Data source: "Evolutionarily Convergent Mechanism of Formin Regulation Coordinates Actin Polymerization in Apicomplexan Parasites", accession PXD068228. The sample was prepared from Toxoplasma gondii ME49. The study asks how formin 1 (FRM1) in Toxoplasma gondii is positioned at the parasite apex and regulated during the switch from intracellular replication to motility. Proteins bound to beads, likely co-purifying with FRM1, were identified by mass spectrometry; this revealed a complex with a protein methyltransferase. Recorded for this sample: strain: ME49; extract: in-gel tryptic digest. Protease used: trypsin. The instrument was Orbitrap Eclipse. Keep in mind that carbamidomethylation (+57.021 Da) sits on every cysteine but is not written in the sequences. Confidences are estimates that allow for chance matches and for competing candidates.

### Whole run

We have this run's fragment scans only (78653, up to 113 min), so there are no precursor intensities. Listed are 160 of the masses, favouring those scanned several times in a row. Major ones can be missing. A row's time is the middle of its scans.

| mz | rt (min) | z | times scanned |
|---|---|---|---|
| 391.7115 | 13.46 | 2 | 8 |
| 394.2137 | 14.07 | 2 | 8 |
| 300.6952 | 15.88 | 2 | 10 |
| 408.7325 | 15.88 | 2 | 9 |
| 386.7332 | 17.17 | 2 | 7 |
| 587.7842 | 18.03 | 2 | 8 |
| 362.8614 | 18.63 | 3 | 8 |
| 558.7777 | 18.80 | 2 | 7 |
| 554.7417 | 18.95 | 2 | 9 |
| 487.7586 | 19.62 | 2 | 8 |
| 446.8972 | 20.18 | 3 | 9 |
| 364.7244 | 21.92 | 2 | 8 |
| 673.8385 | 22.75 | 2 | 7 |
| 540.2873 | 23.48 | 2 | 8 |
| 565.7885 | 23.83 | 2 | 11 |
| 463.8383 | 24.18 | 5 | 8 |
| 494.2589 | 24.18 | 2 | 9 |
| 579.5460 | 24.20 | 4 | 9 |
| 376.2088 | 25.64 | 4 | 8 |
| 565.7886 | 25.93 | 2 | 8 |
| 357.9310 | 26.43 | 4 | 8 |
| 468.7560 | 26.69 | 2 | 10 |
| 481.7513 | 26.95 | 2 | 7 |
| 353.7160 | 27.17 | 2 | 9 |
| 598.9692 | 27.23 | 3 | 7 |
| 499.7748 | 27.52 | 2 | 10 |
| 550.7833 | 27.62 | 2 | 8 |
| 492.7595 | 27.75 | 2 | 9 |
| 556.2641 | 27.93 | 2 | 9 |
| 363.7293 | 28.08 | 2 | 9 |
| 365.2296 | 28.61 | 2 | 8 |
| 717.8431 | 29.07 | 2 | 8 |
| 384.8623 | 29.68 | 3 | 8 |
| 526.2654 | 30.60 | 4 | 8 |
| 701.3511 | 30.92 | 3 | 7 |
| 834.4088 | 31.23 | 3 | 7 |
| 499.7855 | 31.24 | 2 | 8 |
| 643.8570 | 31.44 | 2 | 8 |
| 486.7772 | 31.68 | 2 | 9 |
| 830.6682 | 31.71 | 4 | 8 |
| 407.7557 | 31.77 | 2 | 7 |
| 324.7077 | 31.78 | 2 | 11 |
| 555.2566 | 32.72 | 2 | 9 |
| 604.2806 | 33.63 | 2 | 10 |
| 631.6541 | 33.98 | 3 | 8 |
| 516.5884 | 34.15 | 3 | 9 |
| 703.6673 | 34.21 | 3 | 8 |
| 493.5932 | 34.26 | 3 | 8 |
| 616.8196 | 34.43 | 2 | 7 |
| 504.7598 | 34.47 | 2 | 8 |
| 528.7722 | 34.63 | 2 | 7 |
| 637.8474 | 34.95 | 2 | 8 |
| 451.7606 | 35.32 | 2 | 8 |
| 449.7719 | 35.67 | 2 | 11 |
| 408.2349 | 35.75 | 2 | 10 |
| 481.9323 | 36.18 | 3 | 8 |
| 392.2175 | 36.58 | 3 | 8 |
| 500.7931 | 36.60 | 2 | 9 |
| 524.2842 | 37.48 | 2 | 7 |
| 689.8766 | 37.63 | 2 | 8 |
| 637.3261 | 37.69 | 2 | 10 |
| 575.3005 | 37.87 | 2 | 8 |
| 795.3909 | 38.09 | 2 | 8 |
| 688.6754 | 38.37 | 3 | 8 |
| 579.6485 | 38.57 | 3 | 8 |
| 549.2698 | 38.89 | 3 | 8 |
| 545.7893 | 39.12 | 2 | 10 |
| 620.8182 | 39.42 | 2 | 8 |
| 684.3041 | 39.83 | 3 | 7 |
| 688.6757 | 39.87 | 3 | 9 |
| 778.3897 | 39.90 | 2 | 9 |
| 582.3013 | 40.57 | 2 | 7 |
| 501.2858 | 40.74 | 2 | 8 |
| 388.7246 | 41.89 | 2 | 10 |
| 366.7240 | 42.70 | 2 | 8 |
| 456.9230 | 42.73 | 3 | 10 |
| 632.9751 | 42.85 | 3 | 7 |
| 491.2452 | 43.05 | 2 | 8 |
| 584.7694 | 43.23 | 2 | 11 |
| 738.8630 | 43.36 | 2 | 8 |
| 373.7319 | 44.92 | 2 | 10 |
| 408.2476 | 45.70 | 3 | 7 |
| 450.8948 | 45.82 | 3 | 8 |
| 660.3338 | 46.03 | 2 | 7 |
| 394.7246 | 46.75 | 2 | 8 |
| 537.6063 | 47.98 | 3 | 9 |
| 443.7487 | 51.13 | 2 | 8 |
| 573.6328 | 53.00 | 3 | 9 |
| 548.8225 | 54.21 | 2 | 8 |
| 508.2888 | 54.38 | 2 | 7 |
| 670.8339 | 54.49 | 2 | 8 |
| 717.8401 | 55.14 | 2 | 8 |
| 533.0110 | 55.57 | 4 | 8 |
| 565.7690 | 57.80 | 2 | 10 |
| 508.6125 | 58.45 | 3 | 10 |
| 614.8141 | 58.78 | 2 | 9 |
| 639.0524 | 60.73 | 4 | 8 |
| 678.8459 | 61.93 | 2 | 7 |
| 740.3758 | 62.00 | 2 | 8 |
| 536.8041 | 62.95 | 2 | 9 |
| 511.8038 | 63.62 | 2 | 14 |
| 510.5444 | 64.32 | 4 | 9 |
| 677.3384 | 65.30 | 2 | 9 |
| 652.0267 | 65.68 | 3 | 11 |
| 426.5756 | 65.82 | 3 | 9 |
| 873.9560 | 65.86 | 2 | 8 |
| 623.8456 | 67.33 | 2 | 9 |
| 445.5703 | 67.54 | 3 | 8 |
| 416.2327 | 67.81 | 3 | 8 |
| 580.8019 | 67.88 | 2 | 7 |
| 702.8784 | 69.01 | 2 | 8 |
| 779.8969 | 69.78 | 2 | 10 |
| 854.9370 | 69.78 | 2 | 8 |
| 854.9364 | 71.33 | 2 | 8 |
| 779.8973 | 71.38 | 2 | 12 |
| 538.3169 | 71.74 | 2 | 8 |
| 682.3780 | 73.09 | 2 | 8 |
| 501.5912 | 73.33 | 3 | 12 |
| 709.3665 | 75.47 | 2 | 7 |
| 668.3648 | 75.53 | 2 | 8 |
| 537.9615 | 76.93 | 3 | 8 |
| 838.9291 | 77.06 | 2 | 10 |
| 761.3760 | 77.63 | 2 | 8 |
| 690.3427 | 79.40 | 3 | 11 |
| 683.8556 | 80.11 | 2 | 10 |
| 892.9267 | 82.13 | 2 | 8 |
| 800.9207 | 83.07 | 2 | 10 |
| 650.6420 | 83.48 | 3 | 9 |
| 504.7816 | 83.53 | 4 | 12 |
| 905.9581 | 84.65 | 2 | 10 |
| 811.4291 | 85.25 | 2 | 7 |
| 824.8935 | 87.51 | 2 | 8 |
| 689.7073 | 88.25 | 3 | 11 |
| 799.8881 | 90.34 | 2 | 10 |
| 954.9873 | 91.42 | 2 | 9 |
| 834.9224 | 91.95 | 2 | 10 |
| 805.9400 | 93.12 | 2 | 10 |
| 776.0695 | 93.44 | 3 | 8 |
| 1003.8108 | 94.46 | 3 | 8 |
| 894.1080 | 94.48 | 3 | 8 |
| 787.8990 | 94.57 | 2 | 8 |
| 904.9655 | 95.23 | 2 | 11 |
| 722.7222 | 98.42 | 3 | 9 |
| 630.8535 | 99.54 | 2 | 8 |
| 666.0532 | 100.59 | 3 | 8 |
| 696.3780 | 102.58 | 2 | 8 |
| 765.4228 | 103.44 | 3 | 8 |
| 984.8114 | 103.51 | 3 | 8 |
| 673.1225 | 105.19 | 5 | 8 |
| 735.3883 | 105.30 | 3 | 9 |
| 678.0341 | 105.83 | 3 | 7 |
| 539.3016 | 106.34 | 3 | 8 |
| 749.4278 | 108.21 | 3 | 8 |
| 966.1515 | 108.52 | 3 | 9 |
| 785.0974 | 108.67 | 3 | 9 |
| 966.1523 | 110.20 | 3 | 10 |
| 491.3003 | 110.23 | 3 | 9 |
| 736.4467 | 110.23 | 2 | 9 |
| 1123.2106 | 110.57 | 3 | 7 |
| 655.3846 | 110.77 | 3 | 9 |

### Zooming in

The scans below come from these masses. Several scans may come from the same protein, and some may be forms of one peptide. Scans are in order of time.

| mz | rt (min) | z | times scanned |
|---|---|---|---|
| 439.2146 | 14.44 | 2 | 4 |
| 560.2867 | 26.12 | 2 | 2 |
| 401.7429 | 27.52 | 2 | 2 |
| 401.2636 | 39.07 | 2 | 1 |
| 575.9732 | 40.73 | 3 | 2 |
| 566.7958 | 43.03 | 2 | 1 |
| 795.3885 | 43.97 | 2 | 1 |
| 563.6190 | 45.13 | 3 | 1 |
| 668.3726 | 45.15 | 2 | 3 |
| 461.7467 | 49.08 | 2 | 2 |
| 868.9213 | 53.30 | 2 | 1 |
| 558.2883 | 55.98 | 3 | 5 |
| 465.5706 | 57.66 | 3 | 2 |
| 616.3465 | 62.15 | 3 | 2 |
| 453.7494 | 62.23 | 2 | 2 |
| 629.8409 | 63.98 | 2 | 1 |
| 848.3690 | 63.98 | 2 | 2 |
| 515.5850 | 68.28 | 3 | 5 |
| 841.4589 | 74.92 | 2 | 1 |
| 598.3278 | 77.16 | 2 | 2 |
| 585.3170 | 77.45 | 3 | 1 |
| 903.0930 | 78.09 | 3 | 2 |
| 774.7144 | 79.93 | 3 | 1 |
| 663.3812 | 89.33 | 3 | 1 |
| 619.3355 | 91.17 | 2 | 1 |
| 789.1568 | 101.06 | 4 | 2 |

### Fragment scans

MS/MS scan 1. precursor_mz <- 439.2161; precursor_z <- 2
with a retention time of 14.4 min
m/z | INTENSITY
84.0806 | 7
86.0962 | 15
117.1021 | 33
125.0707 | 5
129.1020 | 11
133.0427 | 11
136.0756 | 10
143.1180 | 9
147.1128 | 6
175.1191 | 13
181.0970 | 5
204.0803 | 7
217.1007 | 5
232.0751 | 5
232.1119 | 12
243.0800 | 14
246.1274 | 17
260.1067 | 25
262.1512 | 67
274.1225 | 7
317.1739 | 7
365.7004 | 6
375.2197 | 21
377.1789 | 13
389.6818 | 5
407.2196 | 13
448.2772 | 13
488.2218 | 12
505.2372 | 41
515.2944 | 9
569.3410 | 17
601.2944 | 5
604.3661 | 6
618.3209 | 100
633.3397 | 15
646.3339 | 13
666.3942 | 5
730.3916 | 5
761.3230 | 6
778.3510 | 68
Fragment ions: 175.1191 is y1+ +R | 262.1512 is y2+ +S | 377.1789 is y3+ +D | 505.2372 is y4+ +Q | 618.3209 is y5+ +L | 778.3510 is y6+ +C | 389.6818 is y6++ | 260.1067 is b2+ +VC | 601.2944 is y5-NH3+ | 761.3230 is y6-NH3+ | 232.1119 is a2+ | 246.1274 is int(CL-CO) | 274.1225 is int(CL) | 86.0962 is imm(L/I) | 133.0427 is imm(C(cam))
Peptide call: VCLQDSR (probable, 90%)
From: Sm protein B (TGME49_300280, A0A125YHJ7)

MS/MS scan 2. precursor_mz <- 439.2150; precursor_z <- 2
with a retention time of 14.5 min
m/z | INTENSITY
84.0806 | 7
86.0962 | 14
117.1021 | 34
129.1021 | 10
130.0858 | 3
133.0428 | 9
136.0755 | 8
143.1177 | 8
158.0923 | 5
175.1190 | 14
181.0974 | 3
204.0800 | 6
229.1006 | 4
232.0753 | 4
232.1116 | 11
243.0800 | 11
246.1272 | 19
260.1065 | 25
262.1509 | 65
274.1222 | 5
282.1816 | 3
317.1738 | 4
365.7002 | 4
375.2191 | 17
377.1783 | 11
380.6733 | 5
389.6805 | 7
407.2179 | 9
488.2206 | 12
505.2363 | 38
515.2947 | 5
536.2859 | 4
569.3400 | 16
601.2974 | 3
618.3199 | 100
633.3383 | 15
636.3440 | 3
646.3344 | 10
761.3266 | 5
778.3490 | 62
The same precursor as scan 1 and at about the same time. The peaks in common include scan 1's b2+, y1+, y2+, y3+, y4+, y5+, y6+ and y6++.
Fragment ions: 175.1190 is y1+ +R | 262.1509 is y2+ +S | 377.1783 is y3+ +D | 505.2363 is y4+ +Q | 618.3199 is y5+ +L | 778.3490 is y6+ +C | 389.6805 is y6++ | 260.1065 is b2+ +VC | 158.0923 is y1-NH3+ | 601.2974 is y5-NH3+ | 761.3266 is y6-NH3+ | 380.6733 is y6-H2O++ | 232.1116 is a2+ | 246.1272 is int(CL-CO) | 274.1222 is int(CL) | 86.0962 is imm(L/I) | 133.0428 is imm(C(cam))
Peptide call: VCLQDSR (confident, 99%)
From: Sm protein B (TGME49_300280, A0A125YHJ7)

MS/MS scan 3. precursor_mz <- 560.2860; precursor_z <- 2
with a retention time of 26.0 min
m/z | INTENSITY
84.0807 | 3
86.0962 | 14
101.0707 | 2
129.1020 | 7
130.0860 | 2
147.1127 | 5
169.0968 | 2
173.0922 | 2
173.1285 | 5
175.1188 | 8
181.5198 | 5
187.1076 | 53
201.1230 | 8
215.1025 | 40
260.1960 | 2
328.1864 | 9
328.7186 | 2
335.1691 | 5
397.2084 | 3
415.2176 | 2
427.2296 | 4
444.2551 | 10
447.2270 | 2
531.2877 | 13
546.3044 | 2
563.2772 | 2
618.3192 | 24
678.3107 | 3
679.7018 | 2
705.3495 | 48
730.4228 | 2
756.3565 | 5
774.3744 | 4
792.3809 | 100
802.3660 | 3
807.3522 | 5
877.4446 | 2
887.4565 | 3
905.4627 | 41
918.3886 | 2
Fragment ions: 175.1188 is y1+ +R | 444.2551 is y4+ +PAT | 531.2877 is y5+ +S | 618.3192 is y6+ +S | 705.3495 is y7+ +S | 792.3809 is y8+ +S | 905.4627 is y9+ +L | 215.1025 is b2+ +DV | 328.1864 is b3+ +L | 415.2176 is b4+ +S | 427.2296 is y4-NH3+ | 774.3744 is y8-H2O+ | 887.4565 is y9-H2O+ | 397.2084 is b4-H2O+ | 187.1076 is a2+ | 169.0968 is int(PA) | 173.0922 is int(AT) | 173.1285 is int(LS-CO) | 201.1230 is int(LS) | 86.0962 is imm(L/I)
Peptide call: DVLSSSSPATR (confident, 99%)
From: Uncharacterized protein (TGME49_258970, S8F418)

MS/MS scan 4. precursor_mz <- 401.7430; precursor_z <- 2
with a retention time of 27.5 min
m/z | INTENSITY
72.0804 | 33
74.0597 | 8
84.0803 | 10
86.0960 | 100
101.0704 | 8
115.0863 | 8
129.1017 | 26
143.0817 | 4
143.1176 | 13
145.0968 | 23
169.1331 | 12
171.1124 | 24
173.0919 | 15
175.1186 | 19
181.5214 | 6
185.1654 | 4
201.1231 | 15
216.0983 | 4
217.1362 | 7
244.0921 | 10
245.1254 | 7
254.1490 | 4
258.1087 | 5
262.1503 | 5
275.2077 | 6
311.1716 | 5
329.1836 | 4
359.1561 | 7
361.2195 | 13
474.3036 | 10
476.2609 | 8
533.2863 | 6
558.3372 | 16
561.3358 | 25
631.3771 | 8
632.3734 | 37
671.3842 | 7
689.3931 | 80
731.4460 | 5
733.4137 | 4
Fragment ions: 175.1186 is y1+ +R | 262.1503 is y2+ +S | 361.2195 is y3+ +V | 474.3036 is y4+ +L | 561.3358 is y5+ +S | 632.3734 is y6+ +A | 689.3931 is y7+ +G | 171.1124 is b2+ +LG | 329.1836 is b4+ +AS | 245.1254 is y2-NH3+ | 671.3842 is y7-H2O+ | 311.1716 is b4-H2O+ | 143.1176 is a2+ | 201.1231 is int(SL) | 216.0983 is int(GAS) | 72.0804 is imm(V) | 86.0960 is imm(L/I)
Peptide call: LGASLVSR (confident, 99%)
From: Uncharacterized protein (TGME49_258970, S8F418)

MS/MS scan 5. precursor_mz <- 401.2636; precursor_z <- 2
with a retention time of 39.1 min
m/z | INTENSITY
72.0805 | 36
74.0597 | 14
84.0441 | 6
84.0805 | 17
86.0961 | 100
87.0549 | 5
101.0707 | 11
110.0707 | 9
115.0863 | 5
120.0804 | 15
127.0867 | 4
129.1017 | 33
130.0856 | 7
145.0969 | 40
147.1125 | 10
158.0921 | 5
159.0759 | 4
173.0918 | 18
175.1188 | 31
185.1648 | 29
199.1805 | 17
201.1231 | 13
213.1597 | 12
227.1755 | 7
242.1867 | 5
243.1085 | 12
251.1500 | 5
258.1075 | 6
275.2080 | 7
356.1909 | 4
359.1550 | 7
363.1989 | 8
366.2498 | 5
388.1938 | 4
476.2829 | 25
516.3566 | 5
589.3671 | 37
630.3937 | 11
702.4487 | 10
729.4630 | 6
Fragment ions: 175.1188 is y1+ +R | 363.1989 is y3+ +TS | 476.2829 is y4+ +L | 589.3671 is y5+ +I | 702.4487 is y6+ +L | 213.1597 is b2+ +VL | 158.0921 is y1-NH3+ | 185.1648 is a2+ | 199.1805 is int(LI-CO) | 227.1755 is int(LI) | 72.0805 is imm(V) | 74.0597 is imm(T) | 86.0961 is imm(L/I)
Peptide call: VLILTSR (confident, 99%)
From: Uncharacterized protein (TGME49_258970, S8F418)

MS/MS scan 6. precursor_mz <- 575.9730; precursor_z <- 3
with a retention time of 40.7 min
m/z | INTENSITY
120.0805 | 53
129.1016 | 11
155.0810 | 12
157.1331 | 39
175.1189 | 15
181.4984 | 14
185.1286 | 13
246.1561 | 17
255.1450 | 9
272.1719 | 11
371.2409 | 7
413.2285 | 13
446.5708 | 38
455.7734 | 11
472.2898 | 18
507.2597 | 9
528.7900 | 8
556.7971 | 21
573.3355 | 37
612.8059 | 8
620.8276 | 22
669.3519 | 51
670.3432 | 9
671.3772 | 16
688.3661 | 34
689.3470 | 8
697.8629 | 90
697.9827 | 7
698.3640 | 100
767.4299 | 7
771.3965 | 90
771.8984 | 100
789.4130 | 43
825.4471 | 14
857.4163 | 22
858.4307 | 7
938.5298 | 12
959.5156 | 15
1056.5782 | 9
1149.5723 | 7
Fragment ions: 175.1189 is y1+ +R | 246.1561 is y2+ +A | 857.4163 is y9+ | 507.2597 is y10++ +R | 556.7971 is y11++ +V | 620.8276 is y12++ +Q | 669.3519 is y13++ +P | 697.8629 is y14++ +G | 771.3965 is y15++ +F | 185.1286 is b2+ +AL | 689.3470 is y14-NH3++ | 157.1331 is a2+ | 155.0810 is int(GP) | 120.0805 is imm(F) | 698.3640 is y14++ iso1 | 771.8984 is y15++ iso1
Peptide call: ALFGPQVRPGPSGSEAR (confident, 99%)
From: Uncharacterized protein (TGME49_258970, S8F418)

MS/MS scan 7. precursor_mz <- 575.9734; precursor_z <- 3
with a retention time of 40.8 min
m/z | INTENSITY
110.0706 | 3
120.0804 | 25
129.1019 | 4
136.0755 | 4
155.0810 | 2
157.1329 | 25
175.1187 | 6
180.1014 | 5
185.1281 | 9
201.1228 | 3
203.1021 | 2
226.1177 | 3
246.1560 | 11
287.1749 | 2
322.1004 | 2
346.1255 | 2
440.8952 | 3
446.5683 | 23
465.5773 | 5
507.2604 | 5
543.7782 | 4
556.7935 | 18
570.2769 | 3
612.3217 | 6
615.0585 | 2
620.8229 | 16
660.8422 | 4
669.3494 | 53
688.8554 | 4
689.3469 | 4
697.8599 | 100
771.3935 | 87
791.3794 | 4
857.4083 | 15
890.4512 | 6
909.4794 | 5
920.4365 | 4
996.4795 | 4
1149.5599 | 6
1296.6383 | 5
Same precursor as scan 6 and at about the same time. Recurring here: scan 6's y2+, y9+, y10++, y11++, y12++, y13++, y14++ and y15++.
Fragment ions: 175.1187 is y1+ +R | 246.1560 is y2+ +A | 857.4083 is y9+ | 507.2604 is y10++ +R | 556.7935 is y11++ +V | 620.8229 is y12++ +Q | 669.3494 is y13++ +P | 697.8599 is y14++ +G | 465.5773 is y14+++ | 771.3935 is y15++ +F | 185.1281 is b2+ +AL | 996.4795 is y10-NH3+ | 660.8422 is y13-NH3++ | 688.8554 is y14-H2O++ | 689.3469 is y14-NH3++ | 157.1329 is a2+ | 155.0810 is int(GP) | 226.1177 is int(PQ) | 120.0804 is imm(F)
Peptide call: ALFGPQVRPGPSGSEAR (confident, 99%)
From: Uncharacterized protein (TGME49_258970, S8F418)

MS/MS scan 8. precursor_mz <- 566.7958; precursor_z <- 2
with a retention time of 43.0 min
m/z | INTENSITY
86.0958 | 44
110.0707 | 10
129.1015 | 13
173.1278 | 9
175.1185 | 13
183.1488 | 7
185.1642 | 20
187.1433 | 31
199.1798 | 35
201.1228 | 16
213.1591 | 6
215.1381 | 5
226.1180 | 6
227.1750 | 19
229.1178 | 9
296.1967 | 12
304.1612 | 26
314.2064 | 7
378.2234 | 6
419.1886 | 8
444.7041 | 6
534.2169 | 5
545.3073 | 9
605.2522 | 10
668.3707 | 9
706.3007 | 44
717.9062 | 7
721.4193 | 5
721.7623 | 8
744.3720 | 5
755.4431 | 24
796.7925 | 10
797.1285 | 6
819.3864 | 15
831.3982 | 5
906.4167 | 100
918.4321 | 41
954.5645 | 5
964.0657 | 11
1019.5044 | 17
Fragment ions: 175.1185 is y1+ +R | 304.1612 is y2+ +E | 419.1886 is y3+ +D | 534.2169 is y4+ +D | 605.2522 is y5+ +A | 706.3007 is y6+ +T | 819.3864 is y7+ +I | 906.4167 is y8+ +S | 1019.5044 is y9+ +L | 227.1750 is b2+ +IL | 314.2064 is b3+ +S | 444.7041 is y8-H2O++ | 296.1967 is b3-H2O+ | 199.1798 is a2+ | 173.1278 is int(LS-CO) | 187.1433 is int(IT-CO) | 201.1228 is int(LS) | 215.1381 is int(IT) | 86.0958 is imm(L/I)
Peptide call: ILSITADDER (confident, 99%)
From: Uncharacterized protein (TGME49_258970, S8F418)

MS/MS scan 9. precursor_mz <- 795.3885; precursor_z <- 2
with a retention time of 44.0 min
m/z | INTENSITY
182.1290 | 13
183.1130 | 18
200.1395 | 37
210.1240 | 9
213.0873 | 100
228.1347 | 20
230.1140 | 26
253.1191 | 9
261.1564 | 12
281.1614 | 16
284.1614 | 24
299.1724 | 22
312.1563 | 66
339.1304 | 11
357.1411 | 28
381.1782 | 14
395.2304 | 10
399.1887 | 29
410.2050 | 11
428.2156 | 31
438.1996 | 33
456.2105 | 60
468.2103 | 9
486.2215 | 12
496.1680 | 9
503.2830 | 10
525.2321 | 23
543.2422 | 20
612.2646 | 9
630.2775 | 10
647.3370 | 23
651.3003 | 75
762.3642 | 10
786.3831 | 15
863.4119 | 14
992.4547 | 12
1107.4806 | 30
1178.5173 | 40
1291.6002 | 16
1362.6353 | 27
Fragment ions: 261.1564 is y2+ +NK | 503.2830 is y4+ +LE | 647.3370 is y6+ +GS | 762.3642 is y7+ +D | 863.4119 is y8+ +T | 992.4547 is y9+ +E | 1107.4806 is y10+ +D | 1178.5173 is y11+ +A | 1291.6002 is y12+ +L | 1362.6353 is y13+ +A | 228.1347 is b2+ +QV | 299.1724 is b3+ +A | 210.1240 is b2-H2O+ | 281.1614 is b3-H2O+ | 395.2304 is b4-NH3+ | 200.1395 is a2+ | 786.3831 is p-H2O++
Peptide call: QVALADETDGSLENK (confident, 99%)
From: Uncharacterized protein (TGME49_258970, S8F418)

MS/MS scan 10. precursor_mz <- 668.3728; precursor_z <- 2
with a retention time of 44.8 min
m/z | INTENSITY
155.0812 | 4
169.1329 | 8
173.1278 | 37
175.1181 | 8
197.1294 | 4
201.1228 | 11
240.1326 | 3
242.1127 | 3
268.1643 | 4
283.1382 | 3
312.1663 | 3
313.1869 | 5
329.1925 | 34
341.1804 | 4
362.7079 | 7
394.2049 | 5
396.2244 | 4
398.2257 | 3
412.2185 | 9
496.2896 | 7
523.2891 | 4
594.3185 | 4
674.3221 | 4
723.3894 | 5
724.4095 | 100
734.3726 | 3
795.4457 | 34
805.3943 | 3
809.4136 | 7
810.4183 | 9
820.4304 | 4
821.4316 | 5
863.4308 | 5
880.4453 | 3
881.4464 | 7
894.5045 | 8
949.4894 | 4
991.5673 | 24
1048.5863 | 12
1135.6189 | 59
Fragment ions: 175.1181 is y1+ +R | 329.1925 is y3+ +PG | 724.4095 is y7+ | 362.7079 is y7++ | 795.4457 is y8+ +A | 398.2257 is y8++ | 991.5673 is y10+ +PV | 496.2896 is y10++ | 1048.5863 is y11+ +G | 1135.6189 is y12+ +S | 201.1228 is b2+ +TV | 312.1663 is y3-NH3+ | 523.2891 is b6-H2O+ | 594.3185 is b7-H2O+ | 173.1278 is a2+ | 155.0812 is int(GP) | 169.1329 is int(PV-CO) | 197.1294 is int(PV) | 242.1127 is int(SGP) | 268.1643 is int(PVA) | 283.1382 is int(APN) | 341.1804 is int(VSGP) | 396.2244 is int(PNAI)
Peptide call: TVSGPVAPNAIPGR (confident, 99%)
From: Sm protein B (TGME49_300280, A0A125YHJ7)

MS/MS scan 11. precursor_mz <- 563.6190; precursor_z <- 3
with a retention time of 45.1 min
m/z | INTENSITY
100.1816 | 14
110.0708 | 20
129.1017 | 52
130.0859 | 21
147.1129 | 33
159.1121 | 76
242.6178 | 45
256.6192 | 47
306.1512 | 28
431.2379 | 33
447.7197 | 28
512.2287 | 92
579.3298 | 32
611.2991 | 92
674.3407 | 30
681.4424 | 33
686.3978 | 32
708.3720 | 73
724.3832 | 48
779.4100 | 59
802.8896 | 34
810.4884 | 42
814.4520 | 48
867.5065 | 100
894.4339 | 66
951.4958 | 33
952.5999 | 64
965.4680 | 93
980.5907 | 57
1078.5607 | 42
Fragment ions: 147.1129 is y1+ +K | 579.3298 is y4+ +EFR | 708.3720 is y5+ +E | 779.4100 is y6+ +A | 894.4339 is y7+ +D | 447.7197 is y7++ | 965.4680 is y8+ +A | 1078.5607 is y9+ +L | 512.2287 is b4+ | 256.6192 is b4++ | 611.2991 is b5+ +V | 306.1512 is b5++ | 724.3832 is b6+ +L | 129.1017 is y1-H2O+ | 130.0859 is y1-NH3+ | 110.0708 is imm(H)
Peptide call: HM(+15.99)NIVLADAEEFRK (confident, 99%)
From: Sm protein B (TGME49_300280, A0A125YHJ7)

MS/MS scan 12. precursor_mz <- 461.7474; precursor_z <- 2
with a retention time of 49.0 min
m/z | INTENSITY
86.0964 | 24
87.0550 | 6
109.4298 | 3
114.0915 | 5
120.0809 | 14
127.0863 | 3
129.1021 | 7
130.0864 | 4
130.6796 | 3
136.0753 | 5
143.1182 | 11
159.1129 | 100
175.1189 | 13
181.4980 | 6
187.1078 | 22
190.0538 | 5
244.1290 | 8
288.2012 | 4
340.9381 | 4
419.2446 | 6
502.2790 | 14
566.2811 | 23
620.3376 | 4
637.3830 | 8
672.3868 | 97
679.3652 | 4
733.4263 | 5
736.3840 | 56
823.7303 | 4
Fragment ions: 175.1189 is y1+ +R | 288.2012 is y2+ +I | 419.2446 is y3+ +M | 566.2811 is y4+ +M(+15.99) | 679.3652 is y5+ +L | 736.3840 is y6+ +G | 187.1078 is b2+ +SV | 244.1290 is b3+ +G | 502.2790 is y4-CH4SO+ | 672.3868 is y6-CH4SO+ | 159.1129 is a2+ | 86.0964 is imm(L/I)
Peptide call: SVGLM(+15.99)MIR (probable, 95%)
From: Sm protein B (TGME49_300280, A0A125YHJ7)

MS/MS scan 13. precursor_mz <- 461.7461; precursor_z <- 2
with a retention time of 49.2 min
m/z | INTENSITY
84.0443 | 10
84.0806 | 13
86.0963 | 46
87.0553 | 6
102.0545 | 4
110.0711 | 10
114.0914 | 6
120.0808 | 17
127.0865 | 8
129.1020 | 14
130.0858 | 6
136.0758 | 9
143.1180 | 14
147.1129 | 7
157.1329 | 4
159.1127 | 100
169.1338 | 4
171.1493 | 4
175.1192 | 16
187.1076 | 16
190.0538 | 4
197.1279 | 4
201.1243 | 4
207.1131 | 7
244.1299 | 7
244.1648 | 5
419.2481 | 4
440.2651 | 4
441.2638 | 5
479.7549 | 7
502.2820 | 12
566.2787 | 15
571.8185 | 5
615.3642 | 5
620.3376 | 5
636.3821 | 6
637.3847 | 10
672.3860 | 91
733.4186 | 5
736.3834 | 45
Same precursor as scan 12 and at about the same time. The peaks in common include scan 12's b2+, b3+, y1+, y3+, y4+ and y6+.
Fragment ions: 175.1192 is y1+ +R | 419.2481 is y3+ +MI | 566.2787 is y4+ +M(+15.99) | 736.3834 is y6+ +GL | 187.1076 is b2+ +SV | 244.1299 is b3+ +G | 502.2820 is y4-CH4SO+ | 615.3642 is y5-CH4SO+ | 672.3860 is y6-CH4SO+ | 159.1127 is a2+ | 86.0963 is imm(L/I)
Peptide call: SVGLM(+15.99)MIR (probable, 85%) or SVGLMM(+15.99)IR (unlikely, 15%)
The doubt is over which residue is modified.
From: Sm protein B (TGME49_300280, A0A125YHJ7)

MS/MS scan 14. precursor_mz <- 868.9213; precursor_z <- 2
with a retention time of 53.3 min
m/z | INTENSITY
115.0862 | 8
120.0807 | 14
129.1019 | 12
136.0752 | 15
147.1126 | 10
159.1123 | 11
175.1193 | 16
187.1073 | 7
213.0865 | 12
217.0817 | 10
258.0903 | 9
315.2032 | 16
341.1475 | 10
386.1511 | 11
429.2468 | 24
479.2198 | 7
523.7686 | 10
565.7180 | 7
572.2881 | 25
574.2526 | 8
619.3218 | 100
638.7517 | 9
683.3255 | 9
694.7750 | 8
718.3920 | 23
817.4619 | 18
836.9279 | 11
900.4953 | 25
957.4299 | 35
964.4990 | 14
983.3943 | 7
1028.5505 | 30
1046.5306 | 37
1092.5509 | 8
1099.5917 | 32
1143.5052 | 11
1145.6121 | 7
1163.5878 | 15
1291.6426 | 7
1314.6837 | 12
Fragment ions: 175.1193 is y1+ +R | 619.3218 is y5+ | 718.3920 is y6+ +V | 817.4619 is y7+ +V | 964.4990 is y8+ +M(+15.99) | 1092.5509 is y9+ +Q | 1163.5878 is y10+ +A | 1291.6426 is y11+ +Q | 574.2526 is b6+ | 900.4953 is y8-CH4SO+ | 1028.5505 is y9-CH4SO+ | 1099.5917 is y10-CH4SO+ | 1314.6837 is y12-CH4SO+ | 341.1475 is b4-H2O+ | 115.0862 is a2+ | 120.0807 is imm(F)
Peptide call: AASESQAQM(+15.99)VVPAFER (confident, 99%)
From: Uncharacterized protein (TGME49_258970, S8F418)

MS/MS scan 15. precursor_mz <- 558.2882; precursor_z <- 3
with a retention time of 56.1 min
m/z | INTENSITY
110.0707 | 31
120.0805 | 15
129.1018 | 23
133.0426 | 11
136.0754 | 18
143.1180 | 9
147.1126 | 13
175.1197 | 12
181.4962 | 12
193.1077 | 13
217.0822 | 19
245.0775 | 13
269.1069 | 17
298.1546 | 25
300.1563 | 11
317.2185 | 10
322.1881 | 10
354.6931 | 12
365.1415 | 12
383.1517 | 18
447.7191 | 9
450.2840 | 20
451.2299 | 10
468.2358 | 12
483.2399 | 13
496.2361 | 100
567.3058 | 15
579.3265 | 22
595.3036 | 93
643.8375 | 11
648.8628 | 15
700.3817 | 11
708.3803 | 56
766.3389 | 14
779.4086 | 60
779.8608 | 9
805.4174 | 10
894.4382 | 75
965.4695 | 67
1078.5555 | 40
Against scan 11, the neutral mass is about 15.99 Da lighter. The peaks in common include scan 11's y1+, y4+, y7++ and y9+. Moved by the same mass, divided by the ion's charge: that scan's b4+ to 496.2361, b5+ to 595.3036, b5++ to 298.1546, b6+ to 708.3803.
Fragment ions: 147.1126 is y1+ +K | 450.2840 is y3+ +FR | 579.3265 is y4+ +E | 447.7191 is y7++ +DAE | 1078.5555 is y9+ +LA | 269.1069 is b2+ +HM | 383.1517 is b3+ +N | 496.2361 is b4+ +I | 595.3036 is b5+ +V | 298.1546 is b5++ | 708.3803 is b6+ +L | 354.6931 is b6++ | 779.4086 is b7+ +A | 894.4382 is b8+ +D | 965.4695 is b9+ +A | 483.2399 is b9++ | 129.1018 is y1-H2O+ | 365.1415 is b3-H2O+ | 468.2358 is a4+ | 567.3058 is a5+ | 300.1563 is int(LAD) | 110.0707 is imm(H) | 120.0805 is imm(F)
Peptide call: HMNIVLADAEEFRK (confident, 99%)
From: Sm protein B (TGME49_300280, A0A125YHJ7)

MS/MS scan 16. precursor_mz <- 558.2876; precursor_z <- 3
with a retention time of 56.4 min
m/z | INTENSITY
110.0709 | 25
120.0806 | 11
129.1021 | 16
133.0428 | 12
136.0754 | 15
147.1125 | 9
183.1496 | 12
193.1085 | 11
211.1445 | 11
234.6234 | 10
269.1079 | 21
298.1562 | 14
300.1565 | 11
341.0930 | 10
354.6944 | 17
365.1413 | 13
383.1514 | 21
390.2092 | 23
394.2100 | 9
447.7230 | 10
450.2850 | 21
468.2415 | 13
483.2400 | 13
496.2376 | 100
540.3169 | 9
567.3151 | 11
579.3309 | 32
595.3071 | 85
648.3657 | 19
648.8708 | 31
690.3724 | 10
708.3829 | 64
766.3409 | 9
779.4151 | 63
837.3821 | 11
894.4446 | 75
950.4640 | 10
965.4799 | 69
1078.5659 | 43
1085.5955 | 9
The same precursor as scan 15 and at about the same time. Shared peaks include scan 15's b7+, b8+, b9+, b9++, y1+, y3+, y4+ and y9+.
Fragment ions: 147.1125 is y1+ +K | 450.2850 is y3+ +FR | 579.3309 is y4+ +E | 1078.5659 is y9+ | 269.1079 is b2+ +HM | 383.1514 is b3+ +N | 496.2376 is b4+ +I | 595.3071 is b5+ +V | 298.1562 is b5++ | 708.3829 is b6+ +L | 354.6944 is b6++ | 779.4151 is b7+ +A | 390.2092 is b7++ | 894.4446 is b8+ +D | 447.7230 is b8++ | 965.4799 is b9+ +A | 483.2400 is b9++ | 129.1021 is y1-H2O+ | 365.1413 is b3-H2O+ | 690.3724 is b6-H2O+ | 468.2415 is a4+ | 300.1565 is int(LAD) | 110.0709 is imm(H) | 120.0806 is imm(F)
Peptide call: HMNIVLADAEEFRK (confident, 99%)
From: Sm protein B (TGME49_300280, A0A125YHJ7)

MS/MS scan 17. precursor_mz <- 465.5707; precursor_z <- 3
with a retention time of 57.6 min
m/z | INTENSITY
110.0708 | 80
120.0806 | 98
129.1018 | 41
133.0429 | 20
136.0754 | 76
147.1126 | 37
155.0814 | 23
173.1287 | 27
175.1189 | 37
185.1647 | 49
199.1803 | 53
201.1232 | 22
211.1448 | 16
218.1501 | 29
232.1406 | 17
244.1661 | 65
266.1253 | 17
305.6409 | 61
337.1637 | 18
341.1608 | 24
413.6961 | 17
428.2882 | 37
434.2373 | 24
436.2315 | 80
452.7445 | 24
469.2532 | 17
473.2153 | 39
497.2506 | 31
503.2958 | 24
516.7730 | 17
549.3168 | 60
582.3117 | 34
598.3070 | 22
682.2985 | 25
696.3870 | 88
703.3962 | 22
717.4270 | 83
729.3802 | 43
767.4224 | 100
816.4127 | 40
Fragment ions: 175.1189 is y1+ +R | 232.1406 is y2+ +G | 436.2315 is y4+ +GF | 549.3168 is y5+ +L | 696.3870 is y6+ +F | 767.4224 is y7+ +A | 452.7445 is y8++ +H | 516.7730 is y10++ +GA | 598.3070 is y11++ +Y | 473.2153 is b5-H2O+ | 305.6409 is b6-H2O++ | 682.2985 is b7-NH3+ | 341.1608 is b7-H2O++ | 266.1253 is int(GAH) | 337.1637 is int(GAHA) | 110.0708 is imm(H) | 120.0806 is imm(F) | 136.0754 is imm(Y)
Peptide call: QAYGAHAFLGFGR (confident, 99%)
From: Uncharacterized protein (TGME49_258970, S8F418)

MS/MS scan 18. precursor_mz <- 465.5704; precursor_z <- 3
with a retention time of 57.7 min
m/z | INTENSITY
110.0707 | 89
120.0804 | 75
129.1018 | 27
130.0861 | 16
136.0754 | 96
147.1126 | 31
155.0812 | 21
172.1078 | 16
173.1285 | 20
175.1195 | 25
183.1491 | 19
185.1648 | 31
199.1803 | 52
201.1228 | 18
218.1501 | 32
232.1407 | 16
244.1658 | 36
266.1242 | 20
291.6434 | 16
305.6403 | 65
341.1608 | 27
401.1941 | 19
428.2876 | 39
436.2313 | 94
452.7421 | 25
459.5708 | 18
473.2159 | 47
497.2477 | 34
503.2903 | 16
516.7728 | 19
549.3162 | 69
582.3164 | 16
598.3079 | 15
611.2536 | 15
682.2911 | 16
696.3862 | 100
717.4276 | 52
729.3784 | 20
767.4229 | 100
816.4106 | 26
The same precursor as scan 17 and at about the same time. The peaks in common include scan 17's y2+, y4+, y5+, y6+, y7+, y8++, y10++ and y11++.
Fragment ions: 175.1195 is y1+ +R | 232.1407 is y2+ +G | 436.2313 is y4+ +GF | 549.3162 is y5+ +L | 696.3862 is y6+ +F | 767.4229 is y7+ +A | 452.7421 is y8++ +H | 516.7728 is y10++ +GA | 598.3079 is y11++ +Y | 473.2159 is b5-H2O+ | 611.2536 is b6-NH3+ | 305.6403 is b6-H2O++ | 682.2911 is b7-NH3+ | 341.1608 is b7-H2O++ | 172.1078 is a2+ | 459.5708 is p-H2O+++ | 266.1242 is int(GAH) | 110.0707 is imm(H) | 120.0804 is imm(F) | 136.0754 is imm(Y)
Peptide call: QAYGAHAFLGFGR (confident, 99%)
From: Uncharacterized protein (TGME49_258970, S8F418)

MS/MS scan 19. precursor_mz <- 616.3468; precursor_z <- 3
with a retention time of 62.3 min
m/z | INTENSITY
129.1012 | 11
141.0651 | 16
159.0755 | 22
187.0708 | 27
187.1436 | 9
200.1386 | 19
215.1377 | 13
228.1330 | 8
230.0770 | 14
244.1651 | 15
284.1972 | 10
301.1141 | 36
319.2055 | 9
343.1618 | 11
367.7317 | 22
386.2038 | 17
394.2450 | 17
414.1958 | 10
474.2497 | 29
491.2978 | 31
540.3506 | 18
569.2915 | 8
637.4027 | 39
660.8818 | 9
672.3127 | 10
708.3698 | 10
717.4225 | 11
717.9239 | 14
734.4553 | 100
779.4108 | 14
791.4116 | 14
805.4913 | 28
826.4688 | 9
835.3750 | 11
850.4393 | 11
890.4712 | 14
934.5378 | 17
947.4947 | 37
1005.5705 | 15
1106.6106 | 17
Fragment ions: 244.1651 is y2+ +PK | 540.3506 is y5+ +PAK | 637.4027 is y6+ +P | 319.2055 is y6++ | 734.4553 is y7+ +P | 367.7317 is y7++ | 805.4913 is y8+ +A | 934.5378 is y9+ +E | 1005.5705 is y10+ +A | 1106.6106 is y11+ +T | 660.8818 is y13++ +TL | 717.4225 is y14++ +L | 187.0708 is b2+ +GE | 301.1141 is b3+ +N | 414.1958 is b4+ +I | 129.1012 is y1-H2O+ | 159.0755 is a2+ | 386.2038 is a4+ | 187.1436 is int(LT-CO) | 200.1386 is int(AK) | 215.1377 is int(LT) | 228.1330 is int(NI) | 394.2450 is int(PPAK) | 491.2978 is int(PPPAK) | 717.9239 is y14++ iso1
Peptide call: GENILTLTAEAPPPAKPK (confident, 99%)
From: Sm protein B (TGME49_300280, A0A125YHJ7)

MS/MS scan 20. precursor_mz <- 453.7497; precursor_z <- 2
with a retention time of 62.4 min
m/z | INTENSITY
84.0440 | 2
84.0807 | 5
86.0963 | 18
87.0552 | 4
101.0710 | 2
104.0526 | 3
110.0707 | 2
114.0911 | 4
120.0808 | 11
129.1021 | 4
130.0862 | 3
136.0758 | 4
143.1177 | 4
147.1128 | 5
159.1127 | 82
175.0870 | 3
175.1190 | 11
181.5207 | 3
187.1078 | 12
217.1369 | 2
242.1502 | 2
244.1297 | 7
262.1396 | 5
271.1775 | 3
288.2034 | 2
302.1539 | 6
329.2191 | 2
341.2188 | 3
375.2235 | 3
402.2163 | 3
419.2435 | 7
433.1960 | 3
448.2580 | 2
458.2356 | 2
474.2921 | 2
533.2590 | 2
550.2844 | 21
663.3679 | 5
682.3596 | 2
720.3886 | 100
Compared with scan 13, this peptide measures about 15.99 Da lighter. The peaks in common include that scan's b2+, b3+, y1+ and y3+. Moved by the same mass: that scan's y4+ to 550.2844, y6+ to 720.3886.
Fragment ions: 175.1190 is y1+ +R | 288.2034 is y2+ +I | 419.2435 is y3+ +M | 550.2844 is y4+ +M | 663.3679 is y5+ +L | 720.3886 is y6+ +G | 187.1078 is b2+ +SV | 244.1297 is b3+ +G | 271.1775 is y2-NH3+ | 402.2163 is y3-NH3+ | 533.2590 is y4-NH3+ | 159.1127 is a2+ | 302.1539 is int(GLM) | 433.1960 is int(GLMM) | 86.0963 is imm(L/I) | 104.0526 is imm(M)
Peptide call: SVGLMMIR (confident, 99%)
From: Sm protein B (TGME49_300280, A0A125YHJ7)

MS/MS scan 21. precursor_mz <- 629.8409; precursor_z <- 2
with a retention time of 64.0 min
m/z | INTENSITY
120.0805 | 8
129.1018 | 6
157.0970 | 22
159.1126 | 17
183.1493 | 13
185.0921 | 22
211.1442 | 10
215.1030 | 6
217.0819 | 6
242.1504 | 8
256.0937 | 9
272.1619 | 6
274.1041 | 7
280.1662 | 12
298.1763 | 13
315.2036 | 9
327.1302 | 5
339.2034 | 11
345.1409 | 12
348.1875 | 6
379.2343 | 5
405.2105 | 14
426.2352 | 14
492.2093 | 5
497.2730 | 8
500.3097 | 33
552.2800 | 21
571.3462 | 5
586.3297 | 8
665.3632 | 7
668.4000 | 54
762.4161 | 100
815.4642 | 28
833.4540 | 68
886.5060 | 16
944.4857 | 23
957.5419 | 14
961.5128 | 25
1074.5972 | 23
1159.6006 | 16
Fragment ions: 348.1875 is y4+ | 405.2105 is y5+ +G | 552.2800 is y6+ +F | 665.3632 is y7+ +L | 762.4161 is y8+ +P | 833.4540 is y9+ +A | 961.5128 is y10+ +Q | 1074.5972 is y11+ +L | 586.3297 is y12++ +P | 185.0921 is b2+ +SP | 298.1763 is b3+ +L | 426.2352 is b4+ +Q | 497.2730 is b5+ +A | 129.1018 is y1-H2O+ | 944.4857 is y10-NH3+ | 280.1662 is b3-H2O+ | 157.0970 is a2+ | 183.1493 is int(PL-CO) | 211.1442 is int(PL) | 242.1504 is int(LQ) | 339.2034 is int(PLQ) | 120.0805 is imm(F)
Peptide call: SPLQAPLFGGGSK (confident, 99%)
From: Uncharacterized protein (TGME49_258970, S8F418)

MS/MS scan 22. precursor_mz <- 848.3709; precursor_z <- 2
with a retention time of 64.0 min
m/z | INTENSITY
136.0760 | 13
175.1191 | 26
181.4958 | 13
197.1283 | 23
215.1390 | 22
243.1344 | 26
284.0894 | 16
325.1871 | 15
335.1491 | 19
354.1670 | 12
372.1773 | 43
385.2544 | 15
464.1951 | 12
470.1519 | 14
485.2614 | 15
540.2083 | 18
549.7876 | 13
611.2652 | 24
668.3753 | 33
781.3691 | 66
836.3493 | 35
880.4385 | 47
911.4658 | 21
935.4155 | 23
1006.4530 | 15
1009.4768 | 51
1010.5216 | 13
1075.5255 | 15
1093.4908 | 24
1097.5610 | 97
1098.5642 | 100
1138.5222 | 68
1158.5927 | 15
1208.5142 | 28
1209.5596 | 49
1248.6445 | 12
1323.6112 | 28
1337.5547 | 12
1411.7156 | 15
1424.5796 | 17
Fragment ions: 175.1191 is y1+ +R | 335.1491 is y2+ +C | 464.1951 is y3+ +E | 611.2652 is y4+ +F | 781.3691 is y6+ +GL | 880.4385 is y7+ +V | 1009.4768 is y8+ +E | 1138.5222 is y9+ +E | 1209.5596 is y10+ +A | 1323.6112 is y11+ +N | 284.0894 is b3-H2O+ | 470.1519 is b5-NH3+ | 540.2083 is b6-H2O+
Peptide call: EGDANAEEVGLFECR (confident, 99%)
From: Uncharacterized protein (TGME49_258970, S8F418)
Looks chimeric with: ELELIPEKNEDLPR [z=2] - 243.1344 is b2+ | 372.1773 is b3+ | 385.2544 is y3+ | 485.2614 is b4+ | 1097.5610 is y9+

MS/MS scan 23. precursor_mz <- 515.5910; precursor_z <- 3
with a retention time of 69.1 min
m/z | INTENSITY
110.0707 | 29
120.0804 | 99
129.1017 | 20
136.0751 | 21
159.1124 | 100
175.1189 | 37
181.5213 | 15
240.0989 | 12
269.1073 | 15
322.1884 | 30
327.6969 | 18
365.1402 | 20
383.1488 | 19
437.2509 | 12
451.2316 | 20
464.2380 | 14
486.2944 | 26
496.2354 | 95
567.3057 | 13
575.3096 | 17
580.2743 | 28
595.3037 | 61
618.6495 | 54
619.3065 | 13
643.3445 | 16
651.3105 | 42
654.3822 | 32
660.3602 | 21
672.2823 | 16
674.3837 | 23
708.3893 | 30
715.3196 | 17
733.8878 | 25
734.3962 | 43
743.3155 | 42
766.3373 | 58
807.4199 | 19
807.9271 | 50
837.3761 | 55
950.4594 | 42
Compared with scan 16, this peptide measures about 128.09 Da lighter. Shared peaks include that scan's b2+, b3+, b4+, b5+ and b6+. Moved by the same mass: that scan's y3+ to 322.1884 (y2+ here), y4+ to 451.2316 (y3+ here), y9+ to 950.4594 (y8+ here).
Fragment ions: 175.1189 is y1+ +R | 322.1884 is y2+ +F | 451.2316 is y3+ +E | 580.2743 is y4+ +E | 651.3105 is y5+ +A | 766.3373 is y6+ +D | 837.3761 is y7+ +A | 950.4594 is y8+ +L | 269.1073 is b2+ +HM | 383.1488 is b3+ +N | 496.2354 is b4+ +I | 595.3037 is b5+ +V | 708.3893 is b6+ +L | 365.1402 is b3-H2O+ | 567.3057 is a5+ | 110.0707 is imm(H) | 120.0804 is imm(F)
Peptide call: HMNIVLADAEEFR (confident, 99%)
From: Sm protein B (TGME49_300280, A0A125YHJ7)

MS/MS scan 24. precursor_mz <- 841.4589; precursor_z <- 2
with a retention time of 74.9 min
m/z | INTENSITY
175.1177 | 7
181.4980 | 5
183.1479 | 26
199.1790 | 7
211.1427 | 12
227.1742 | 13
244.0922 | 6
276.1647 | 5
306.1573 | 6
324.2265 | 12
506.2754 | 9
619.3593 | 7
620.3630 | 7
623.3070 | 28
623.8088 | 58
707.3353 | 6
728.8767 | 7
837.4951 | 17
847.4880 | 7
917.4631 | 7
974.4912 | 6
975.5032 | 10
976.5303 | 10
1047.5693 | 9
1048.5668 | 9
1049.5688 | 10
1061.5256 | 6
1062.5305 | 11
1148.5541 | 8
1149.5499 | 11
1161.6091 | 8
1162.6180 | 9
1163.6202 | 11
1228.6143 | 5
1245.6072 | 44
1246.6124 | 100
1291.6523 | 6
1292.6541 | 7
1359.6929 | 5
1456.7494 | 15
Fragment ions: 175.1177 is y1+ +R | 276.1647 is y2+ +T | 707.3353 is y7+ | 917.4631 is y9+ +PL | 974.4912 is y10+ +G | 1061.5256 is y11+ +S | 1148.5541 is y12+ +S | 1245.6072 is y13+ +P | 623.3070 is y13++ | 227.1742 is b2+ +LL | 324.2265 is b3+ +P | 199.1790 is a2+
Peptide call: LLPIPSSGPLGSSAETR (confident, 99%)
From: Uncharacterized protein (TGME49_258970, S8F418)

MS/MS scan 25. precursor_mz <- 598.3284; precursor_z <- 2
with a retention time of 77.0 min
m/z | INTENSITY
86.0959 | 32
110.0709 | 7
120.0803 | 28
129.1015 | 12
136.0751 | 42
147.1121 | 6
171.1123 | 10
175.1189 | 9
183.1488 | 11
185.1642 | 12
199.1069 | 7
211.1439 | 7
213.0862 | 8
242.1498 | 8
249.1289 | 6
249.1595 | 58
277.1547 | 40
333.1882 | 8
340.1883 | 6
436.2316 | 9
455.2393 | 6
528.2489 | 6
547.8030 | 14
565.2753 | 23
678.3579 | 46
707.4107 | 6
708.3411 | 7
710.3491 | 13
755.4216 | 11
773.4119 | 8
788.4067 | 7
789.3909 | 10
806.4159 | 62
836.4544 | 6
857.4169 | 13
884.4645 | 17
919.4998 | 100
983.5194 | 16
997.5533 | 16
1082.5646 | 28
Fragment ions: 175.1189 is y1+ +R | 436.2316 is y3+ +NF | 565.2753 is y4+ +E | 678.3579 is y5+ +L | 806.4159 is y6+ +Q | 919.4998 is y7+ +L | 1082.5646 is y8+ +Y | 277.1547 is b2+ +IY | 788.4067 is y6-H2O+ | 789.3909 is y6-NH3+ | 249.1595 is a2+ | 242.1498 is int(LQ) | 86.0959 is imm(L/I) | 120.0803 is imm(F) | 136.0751 is imm(Y)
Peptide call: IYLQLENFR (confident, 99%)
From: Uncharacterized protein (TGME49_258970, S8F418)
Looks chimeric with: VHFAPSSPLFYVDGTR [z=3] - 333.1882 is y3+ | 455.2393 is b4+ | 710.3491 is y6+ | 857.4169 is y7+

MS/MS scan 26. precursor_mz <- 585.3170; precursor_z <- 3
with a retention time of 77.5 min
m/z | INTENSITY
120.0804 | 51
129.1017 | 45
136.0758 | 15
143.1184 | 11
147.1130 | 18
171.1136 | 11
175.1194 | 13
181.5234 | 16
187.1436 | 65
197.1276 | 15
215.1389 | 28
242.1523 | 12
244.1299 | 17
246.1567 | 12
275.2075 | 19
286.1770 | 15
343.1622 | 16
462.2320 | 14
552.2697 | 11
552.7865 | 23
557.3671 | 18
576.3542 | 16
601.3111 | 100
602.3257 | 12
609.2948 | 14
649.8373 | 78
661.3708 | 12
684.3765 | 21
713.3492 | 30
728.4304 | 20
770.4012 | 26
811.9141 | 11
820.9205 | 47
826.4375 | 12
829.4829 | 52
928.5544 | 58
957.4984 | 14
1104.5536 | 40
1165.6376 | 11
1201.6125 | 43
Fragment ions: 175.1194 is y1+ +R | 1104.5536 is y10+ | 552.7865 is y10++ | 1201.6125 is y11+ +P | 601.3111 is y11++ | 649.8373 is y12++ +P | 770.4012 is y15++ +AVA | 215.1389 is b2+ +TI | 286.1770 is b3+ +A | 197.1276 is b2-H2O+ | 187.1436 is a2+ | 143.1184 is int(AV-CO) | 171.1136 is int(AV) | 242.1523 is int(AVA) | 120.0804 is imm(F)
Peptide call: TIAVAPPPFSSFAVHGR (probable, 90%)
From: Uncharacterized protein (TGME49_258970, S8F418)

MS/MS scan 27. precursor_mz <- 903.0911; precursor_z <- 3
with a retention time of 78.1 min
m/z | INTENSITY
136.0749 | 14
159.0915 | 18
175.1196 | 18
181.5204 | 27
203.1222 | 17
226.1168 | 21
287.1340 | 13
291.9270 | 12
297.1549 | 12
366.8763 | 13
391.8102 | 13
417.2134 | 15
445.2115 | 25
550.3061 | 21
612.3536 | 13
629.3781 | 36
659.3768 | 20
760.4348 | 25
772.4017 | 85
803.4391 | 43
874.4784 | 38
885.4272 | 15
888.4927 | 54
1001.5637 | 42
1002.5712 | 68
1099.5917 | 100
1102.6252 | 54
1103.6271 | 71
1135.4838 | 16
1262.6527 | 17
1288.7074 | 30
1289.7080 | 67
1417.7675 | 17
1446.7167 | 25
Fragment ions: 175.1196 is y1+ +R | 629.3781 is y5+ | 803.4391 is y7+ +SS | 874.4784 is y8+ +A | 1099.5917 is y10+ +PQ | 550.3061 is y10++ | 1262.6527 is y11+ +Y | 772.4017 is y14++ +PPS | 612.3536 is y5-NH3+ | 287.1340 is int(QAS) | 297.1549 is int(PQA) | 445.2115 is int(PPSY) | 136.0749 is imm(Y)
Peptide call: LMGETSQDSSQPPSYPQASSPPFLR (probable, 90%)
From: Uncharacterized protein (TGME49_258970, S8F418)
Looks chimeric with: VMTGGAWTLQTAAAATVR [z=2] - 760.4348 is y8+ | 888.4927 is y9+ | 1102.6252 is y11+ | 1288.7074 is y12+

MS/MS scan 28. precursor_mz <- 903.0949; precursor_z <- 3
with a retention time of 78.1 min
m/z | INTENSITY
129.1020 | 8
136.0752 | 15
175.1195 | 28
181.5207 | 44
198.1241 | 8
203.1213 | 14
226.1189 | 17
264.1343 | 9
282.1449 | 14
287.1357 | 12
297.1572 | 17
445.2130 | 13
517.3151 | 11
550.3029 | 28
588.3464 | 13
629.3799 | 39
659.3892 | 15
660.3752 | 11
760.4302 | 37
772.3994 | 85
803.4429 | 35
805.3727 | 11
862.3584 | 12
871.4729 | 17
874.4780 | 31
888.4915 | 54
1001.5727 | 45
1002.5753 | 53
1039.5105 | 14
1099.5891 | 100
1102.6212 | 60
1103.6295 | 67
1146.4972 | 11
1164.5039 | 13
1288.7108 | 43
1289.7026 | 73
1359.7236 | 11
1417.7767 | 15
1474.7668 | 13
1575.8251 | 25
Same precursor as scan 27 and at about the same time. Shared peaks include scan 27's y1+, y5+, y7+, y8+, y10+, y10++ and y14++.
Fragment ions: 175.1195 is y1+ +R | 629.3799 is y5+ | 803.4429 is y7+ +SS | 874.4780 is y8+ +A | 1099.5891 is y10+ +PQ | 550.3029 is y10++ | 772.3994 is y14++ | 862.3584 is b8+ | 1164.5039 is b11+ +SSQ | 264.1343 is int(PPS-H2O) | 282.1449 is int(PPS) | 287.1357 is int(QAS) | 297.1572 is int(PQA) | 136.0752 is imm(Y)
Peptide call: LMGETSQDSSQPPSYPQASSPPFLR (probable, 90%)
From: Uncharacterized protein (TGME49_258970, S8F418)
Looks chimeric with: VMTGGAWTLQTAAAATVR [z=2] - 588.3464 is y6+ | 659.3892 is y7+ | 760.4302 is y8+ | 888.4915 is y9+ | 1001.5727 is y10+ | 1102.6212 is y11+ | 1288.7108 is y12+

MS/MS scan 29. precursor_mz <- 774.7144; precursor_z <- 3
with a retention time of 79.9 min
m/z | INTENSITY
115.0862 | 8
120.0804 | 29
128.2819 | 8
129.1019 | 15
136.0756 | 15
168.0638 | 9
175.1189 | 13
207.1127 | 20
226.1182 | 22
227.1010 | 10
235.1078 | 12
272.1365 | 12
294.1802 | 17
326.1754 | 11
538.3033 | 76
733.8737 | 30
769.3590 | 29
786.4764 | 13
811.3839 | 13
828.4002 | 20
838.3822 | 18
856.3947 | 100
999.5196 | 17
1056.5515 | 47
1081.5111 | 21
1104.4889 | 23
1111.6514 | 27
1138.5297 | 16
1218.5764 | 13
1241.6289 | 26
Fragment ions: 294.1802 is y2+ +FK | 538.3033 is y4+ +PF | 999.5196 is y9+ | 1056.5515 is y10+ +G | 1241.6289 is y12+ +GQ | 733.8737 is y14++ +PQ | 272.1365 is b2+ +RD | 769.3590 is b8+ | 856.3947 is b9+ +S | 1081.5111 is b11+ +PQ | 1138.5297 is b12+ +G | 129.1019 is y1-H2O+ | 838.3822 is b9-H2O+ | 828.4002 is a9+ | 207.1127 is int(SF-CO) | 226.1182 is int(PQ) | 235.1078 is int(SF) | 120.0804 is imm(F)
Peptide call: RDPQGGSASPQGQGGGSFLPFFK (probable, 90%)
From: Uncharacterized protein (TGME49_258970, S8F418)

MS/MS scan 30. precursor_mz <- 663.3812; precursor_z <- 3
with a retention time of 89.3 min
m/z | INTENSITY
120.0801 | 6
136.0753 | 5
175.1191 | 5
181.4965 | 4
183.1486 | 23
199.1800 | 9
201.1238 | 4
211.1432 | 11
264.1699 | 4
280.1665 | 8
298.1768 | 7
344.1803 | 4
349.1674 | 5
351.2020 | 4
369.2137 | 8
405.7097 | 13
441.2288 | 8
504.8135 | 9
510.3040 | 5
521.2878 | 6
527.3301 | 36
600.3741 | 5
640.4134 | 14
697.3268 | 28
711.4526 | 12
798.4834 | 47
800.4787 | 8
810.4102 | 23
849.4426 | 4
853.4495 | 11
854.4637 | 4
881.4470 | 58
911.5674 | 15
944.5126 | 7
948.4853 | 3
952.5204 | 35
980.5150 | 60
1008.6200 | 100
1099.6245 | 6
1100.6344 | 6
Fragment ions: 175.1191 is y1+ +R | 527.3301 is y5+ | 264.1699 is y5++ | 640.4134 is y6+ +L | 711.4526 is y7+ +A | 798.4834 is y8+ +S | 911.5674 is y9+ +L | 1008.6200 is y10+ +P | 504.8135 is y10++ | 697.3268 is b6+ | 349.1674 is b6++ | 810.4102 is b7+ +L | 405.7097 is b7++ | 881.4470 is b8+ +A | 441.2288 is b8++ | 980.5150 is b9+ +V | 510.3040 is y5-NH3+ | 853.4495 is a8+ | 952.5204 is a9+ | 183.1486 is int(PL-CO) | 201.1238 is int(LS) | 211.1432 is int(PL) | 280.1665 is int(PLS-H2O) | 298.1768 is int(PLS) | 369.2137 is int(PLSA)
Peptide call: RQEGPELAVPLSALPALAR (confident, 99%)
From: Uncharacterized protein (TGME49_258970, S8F418)

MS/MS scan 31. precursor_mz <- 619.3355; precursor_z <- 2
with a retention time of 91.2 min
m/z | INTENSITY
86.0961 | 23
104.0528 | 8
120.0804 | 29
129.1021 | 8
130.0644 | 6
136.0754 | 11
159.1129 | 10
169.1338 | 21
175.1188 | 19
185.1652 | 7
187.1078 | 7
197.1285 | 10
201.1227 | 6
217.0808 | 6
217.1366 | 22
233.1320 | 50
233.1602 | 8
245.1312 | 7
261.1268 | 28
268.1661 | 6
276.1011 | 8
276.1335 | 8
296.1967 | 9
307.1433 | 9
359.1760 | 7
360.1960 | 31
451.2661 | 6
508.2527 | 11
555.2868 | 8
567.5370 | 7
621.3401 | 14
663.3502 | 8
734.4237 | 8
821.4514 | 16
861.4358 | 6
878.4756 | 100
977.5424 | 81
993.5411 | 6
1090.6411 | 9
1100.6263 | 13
Fragment ions: 175.1188 is y1+ +R | 508.2527 is y4+ +AFD | 621.3401 is y5+ +L | 734.4237 is y6+ +L | 821.4514 is y7+ +S | 878.4756 is y8+ +G | 977.5424 is y9+ +V | 1090.6411 is y10+ +L | 261.1268 is b2+ +M(+15.99)L | 360.1960 is b3+ +V | 861.4358 is y8-NH3+ | 197.1285 is b2-CH4SO+ | 296.1967 is b3-CH4SO+ | 233.1320 is a2+ | 201.1227 is int(SL) | 86.0961 is imm(L/I) | 104.0528 is imm(M) | 120.0804 is imm(F)
Peptide call: M(+15.99)LVGSLLAFDR (confident, 99%)
From: Sm protein B (TGME49_300280, A0A125YHJ7)

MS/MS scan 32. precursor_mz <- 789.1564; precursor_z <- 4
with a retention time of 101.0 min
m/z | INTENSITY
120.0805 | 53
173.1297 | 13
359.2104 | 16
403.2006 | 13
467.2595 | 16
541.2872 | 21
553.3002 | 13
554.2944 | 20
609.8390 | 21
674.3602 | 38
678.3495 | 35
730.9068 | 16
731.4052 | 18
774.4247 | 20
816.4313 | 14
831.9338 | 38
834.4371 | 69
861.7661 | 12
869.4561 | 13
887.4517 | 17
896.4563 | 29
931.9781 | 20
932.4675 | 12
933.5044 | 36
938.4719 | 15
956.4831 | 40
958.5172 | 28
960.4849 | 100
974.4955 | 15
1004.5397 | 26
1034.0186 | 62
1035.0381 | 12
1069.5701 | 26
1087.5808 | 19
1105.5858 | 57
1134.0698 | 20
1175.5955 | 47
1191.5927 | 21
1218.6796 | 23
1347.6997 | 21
Fragment ions: 541.2872 is y5+ | 678.3495 is y6+ +H | 834.4371 is y8+ +GV | 933.5044 is y9+ +V | 467.2595 is y9++ | 1004.5397 is y10+ +A | 1105.5858 is y11+ +T | 553.3002 is y11++ | 1218.6796 is y12+ +I | 609.8390 is y12++ | 1347.6997 is y13+ +E | 674.3602 is y13++ | 730.9068 is y14++ +L | 774.4247 is y15++ +S | 831.9338 is y16++ +D | 896.4563 is y17++ +E | 931.9781 is y18++ +A | 960.4849 is y19++ +G | 1034.0186 is y20++ +F | 1134.0698 is y22++ +SL | 816.4313 is b9+ | 887.4517 is b10+ +A | 974.4955 is b11+ +S | 1087.5808 is b12+ +L | 554.2944 is b7-H2O+ | 869.4561 is b10-H2O+ | 956.4831 is b11-H2O+ | 1069.5701 is b12-H2O+ | 403.2006 is int(ASPF) | 120.0805 is imm(F) | 731.4052 is y14++ iso1
Peptide call: LGTAAASPFASLFGAEDSLEITAVGVHHAASR (confident, 99%)
From: Uncharacterized protein (TGME49_258970, S8F418)

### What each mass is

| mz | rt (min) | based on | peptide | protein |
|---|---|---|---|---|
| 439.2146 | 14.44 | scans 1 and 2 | VCLQDSR | Sm protein B (A0A125YHJ7) |
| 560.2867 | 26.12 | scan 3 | DVLSSSSPATR | Uncharacterized protein (S8F418) |
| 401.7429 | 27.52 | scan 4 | LGASLVSR | Uncharacterized protein (S8F418) |
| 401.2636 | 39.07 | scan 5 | VLILTSR | Uncharacterized protein (S8F418) |
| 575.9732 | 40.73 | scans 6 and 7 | ALFGPQVRPGPSGSEAR | Uncharacterized protein (S8F418) |
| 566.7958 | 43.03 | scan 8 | ILSITADDER | Uncharacterized protein (S8F418) |
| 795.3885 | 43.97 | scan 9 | QVALADETDGSLENK | Uncharacterized protein (S8F418) |
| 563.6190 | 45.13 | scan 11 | HM(+15.99)NIVLADAEEFRK | Sm protein B (A0A125YHJ7) |
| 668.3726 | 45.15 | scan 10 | TVSGPVAPNAIPGR | Sm protein B (A0A125YHJ7) |
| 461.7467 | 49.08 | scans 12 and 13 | SVGLM(+15.99)MIR | Sm protein B (A0A125YHJ7) |
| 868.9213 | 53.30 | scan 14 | AASESQAQM(+15.99)VVPAFER | Uncharacterized protein (S8F418) |
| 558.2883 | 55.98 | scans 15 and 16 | HMNIVLADAEEFRK | Sm protein B (A0A125YHJ7) |
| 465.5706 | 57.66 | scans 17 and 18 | QAYGAHAFLGFGR | Uncharacterized protein (S8F418) |
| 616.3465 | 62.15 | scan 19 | GENILTLTAEAPPPAKPK | Sm protein B (A0A125YHJ7) |
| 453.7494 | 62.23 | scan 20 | SVGLMMIR | Sm protein B (A0A125YHJ7) |
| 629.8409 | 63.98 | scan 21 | SPLQAPLFGGGSK | Uncharacterized protein (S8F418) |
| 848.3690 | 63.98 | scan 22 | EGDANAEEVGLFECR | Uncharacterized protein (S8F418) |
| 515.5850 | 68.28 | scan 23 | HMNIVLADAEEFR | Sm protein B (A0A125YHJ7) |
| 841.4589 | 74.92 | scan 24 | LLPIPSSGPLGSSAETR | Uncharacterized protein (S8F418) |
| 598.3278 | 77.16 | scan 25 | IYLQLENFR | Uncharacterized protein (S8F418) |
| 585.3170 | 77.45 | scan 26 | TIAVAPPPFSSFAVHGR | Uncharacterized protein (S8F418) |
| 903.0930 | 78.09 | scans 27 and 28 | LMGETSQDSSQPPSYPQASSPPFLR | Uncharacterized protein (S8F418) |
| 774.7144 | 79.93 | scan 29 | RDPQGGSASPQGQGGGSFLPFFK | Uncharacterized protein (S8F418) |
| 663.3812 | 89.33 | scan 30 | RQEGPELAVPLSALPALAR | Uncharacterized protein (S8F418) |
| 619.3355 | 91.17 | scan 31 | M(+15.99)LVGSLLAFDR | Sm protein B (A0A125YHJ7) |
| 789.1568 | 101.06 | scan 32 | LGTAAASPFASLFGAEDSLEITAVGVHHAASR | Uncharacterized protein (S8F418) |

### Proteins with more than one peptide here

- Scans 1, 2, 10, 11, 12, 13, 15, 16, 19, 20, 23 and 31: 7 peptides of Sm protein B (TGME49_300280, A0A125YHJ7). These scans cover residues 18-49 and 71-110 of its 169 residues.
- Scans 3, 4, 5, 6, 7, 8, 9, 14, 17, 18, 21, 22, 24, 25, 26, 27, 28, 29, 30 and 32: 17 peptides of Uncharacterized protein (TGME49_258970, S8F418). These scans cover residues 75-89, 400-431, 446-462, 519-533, 537-544, 600-609, 691-703, 743-751, 756-780, 866-881, 1000-1010, 1079-1127, 1136-1142 and 1171-1210 of its 3039 residues.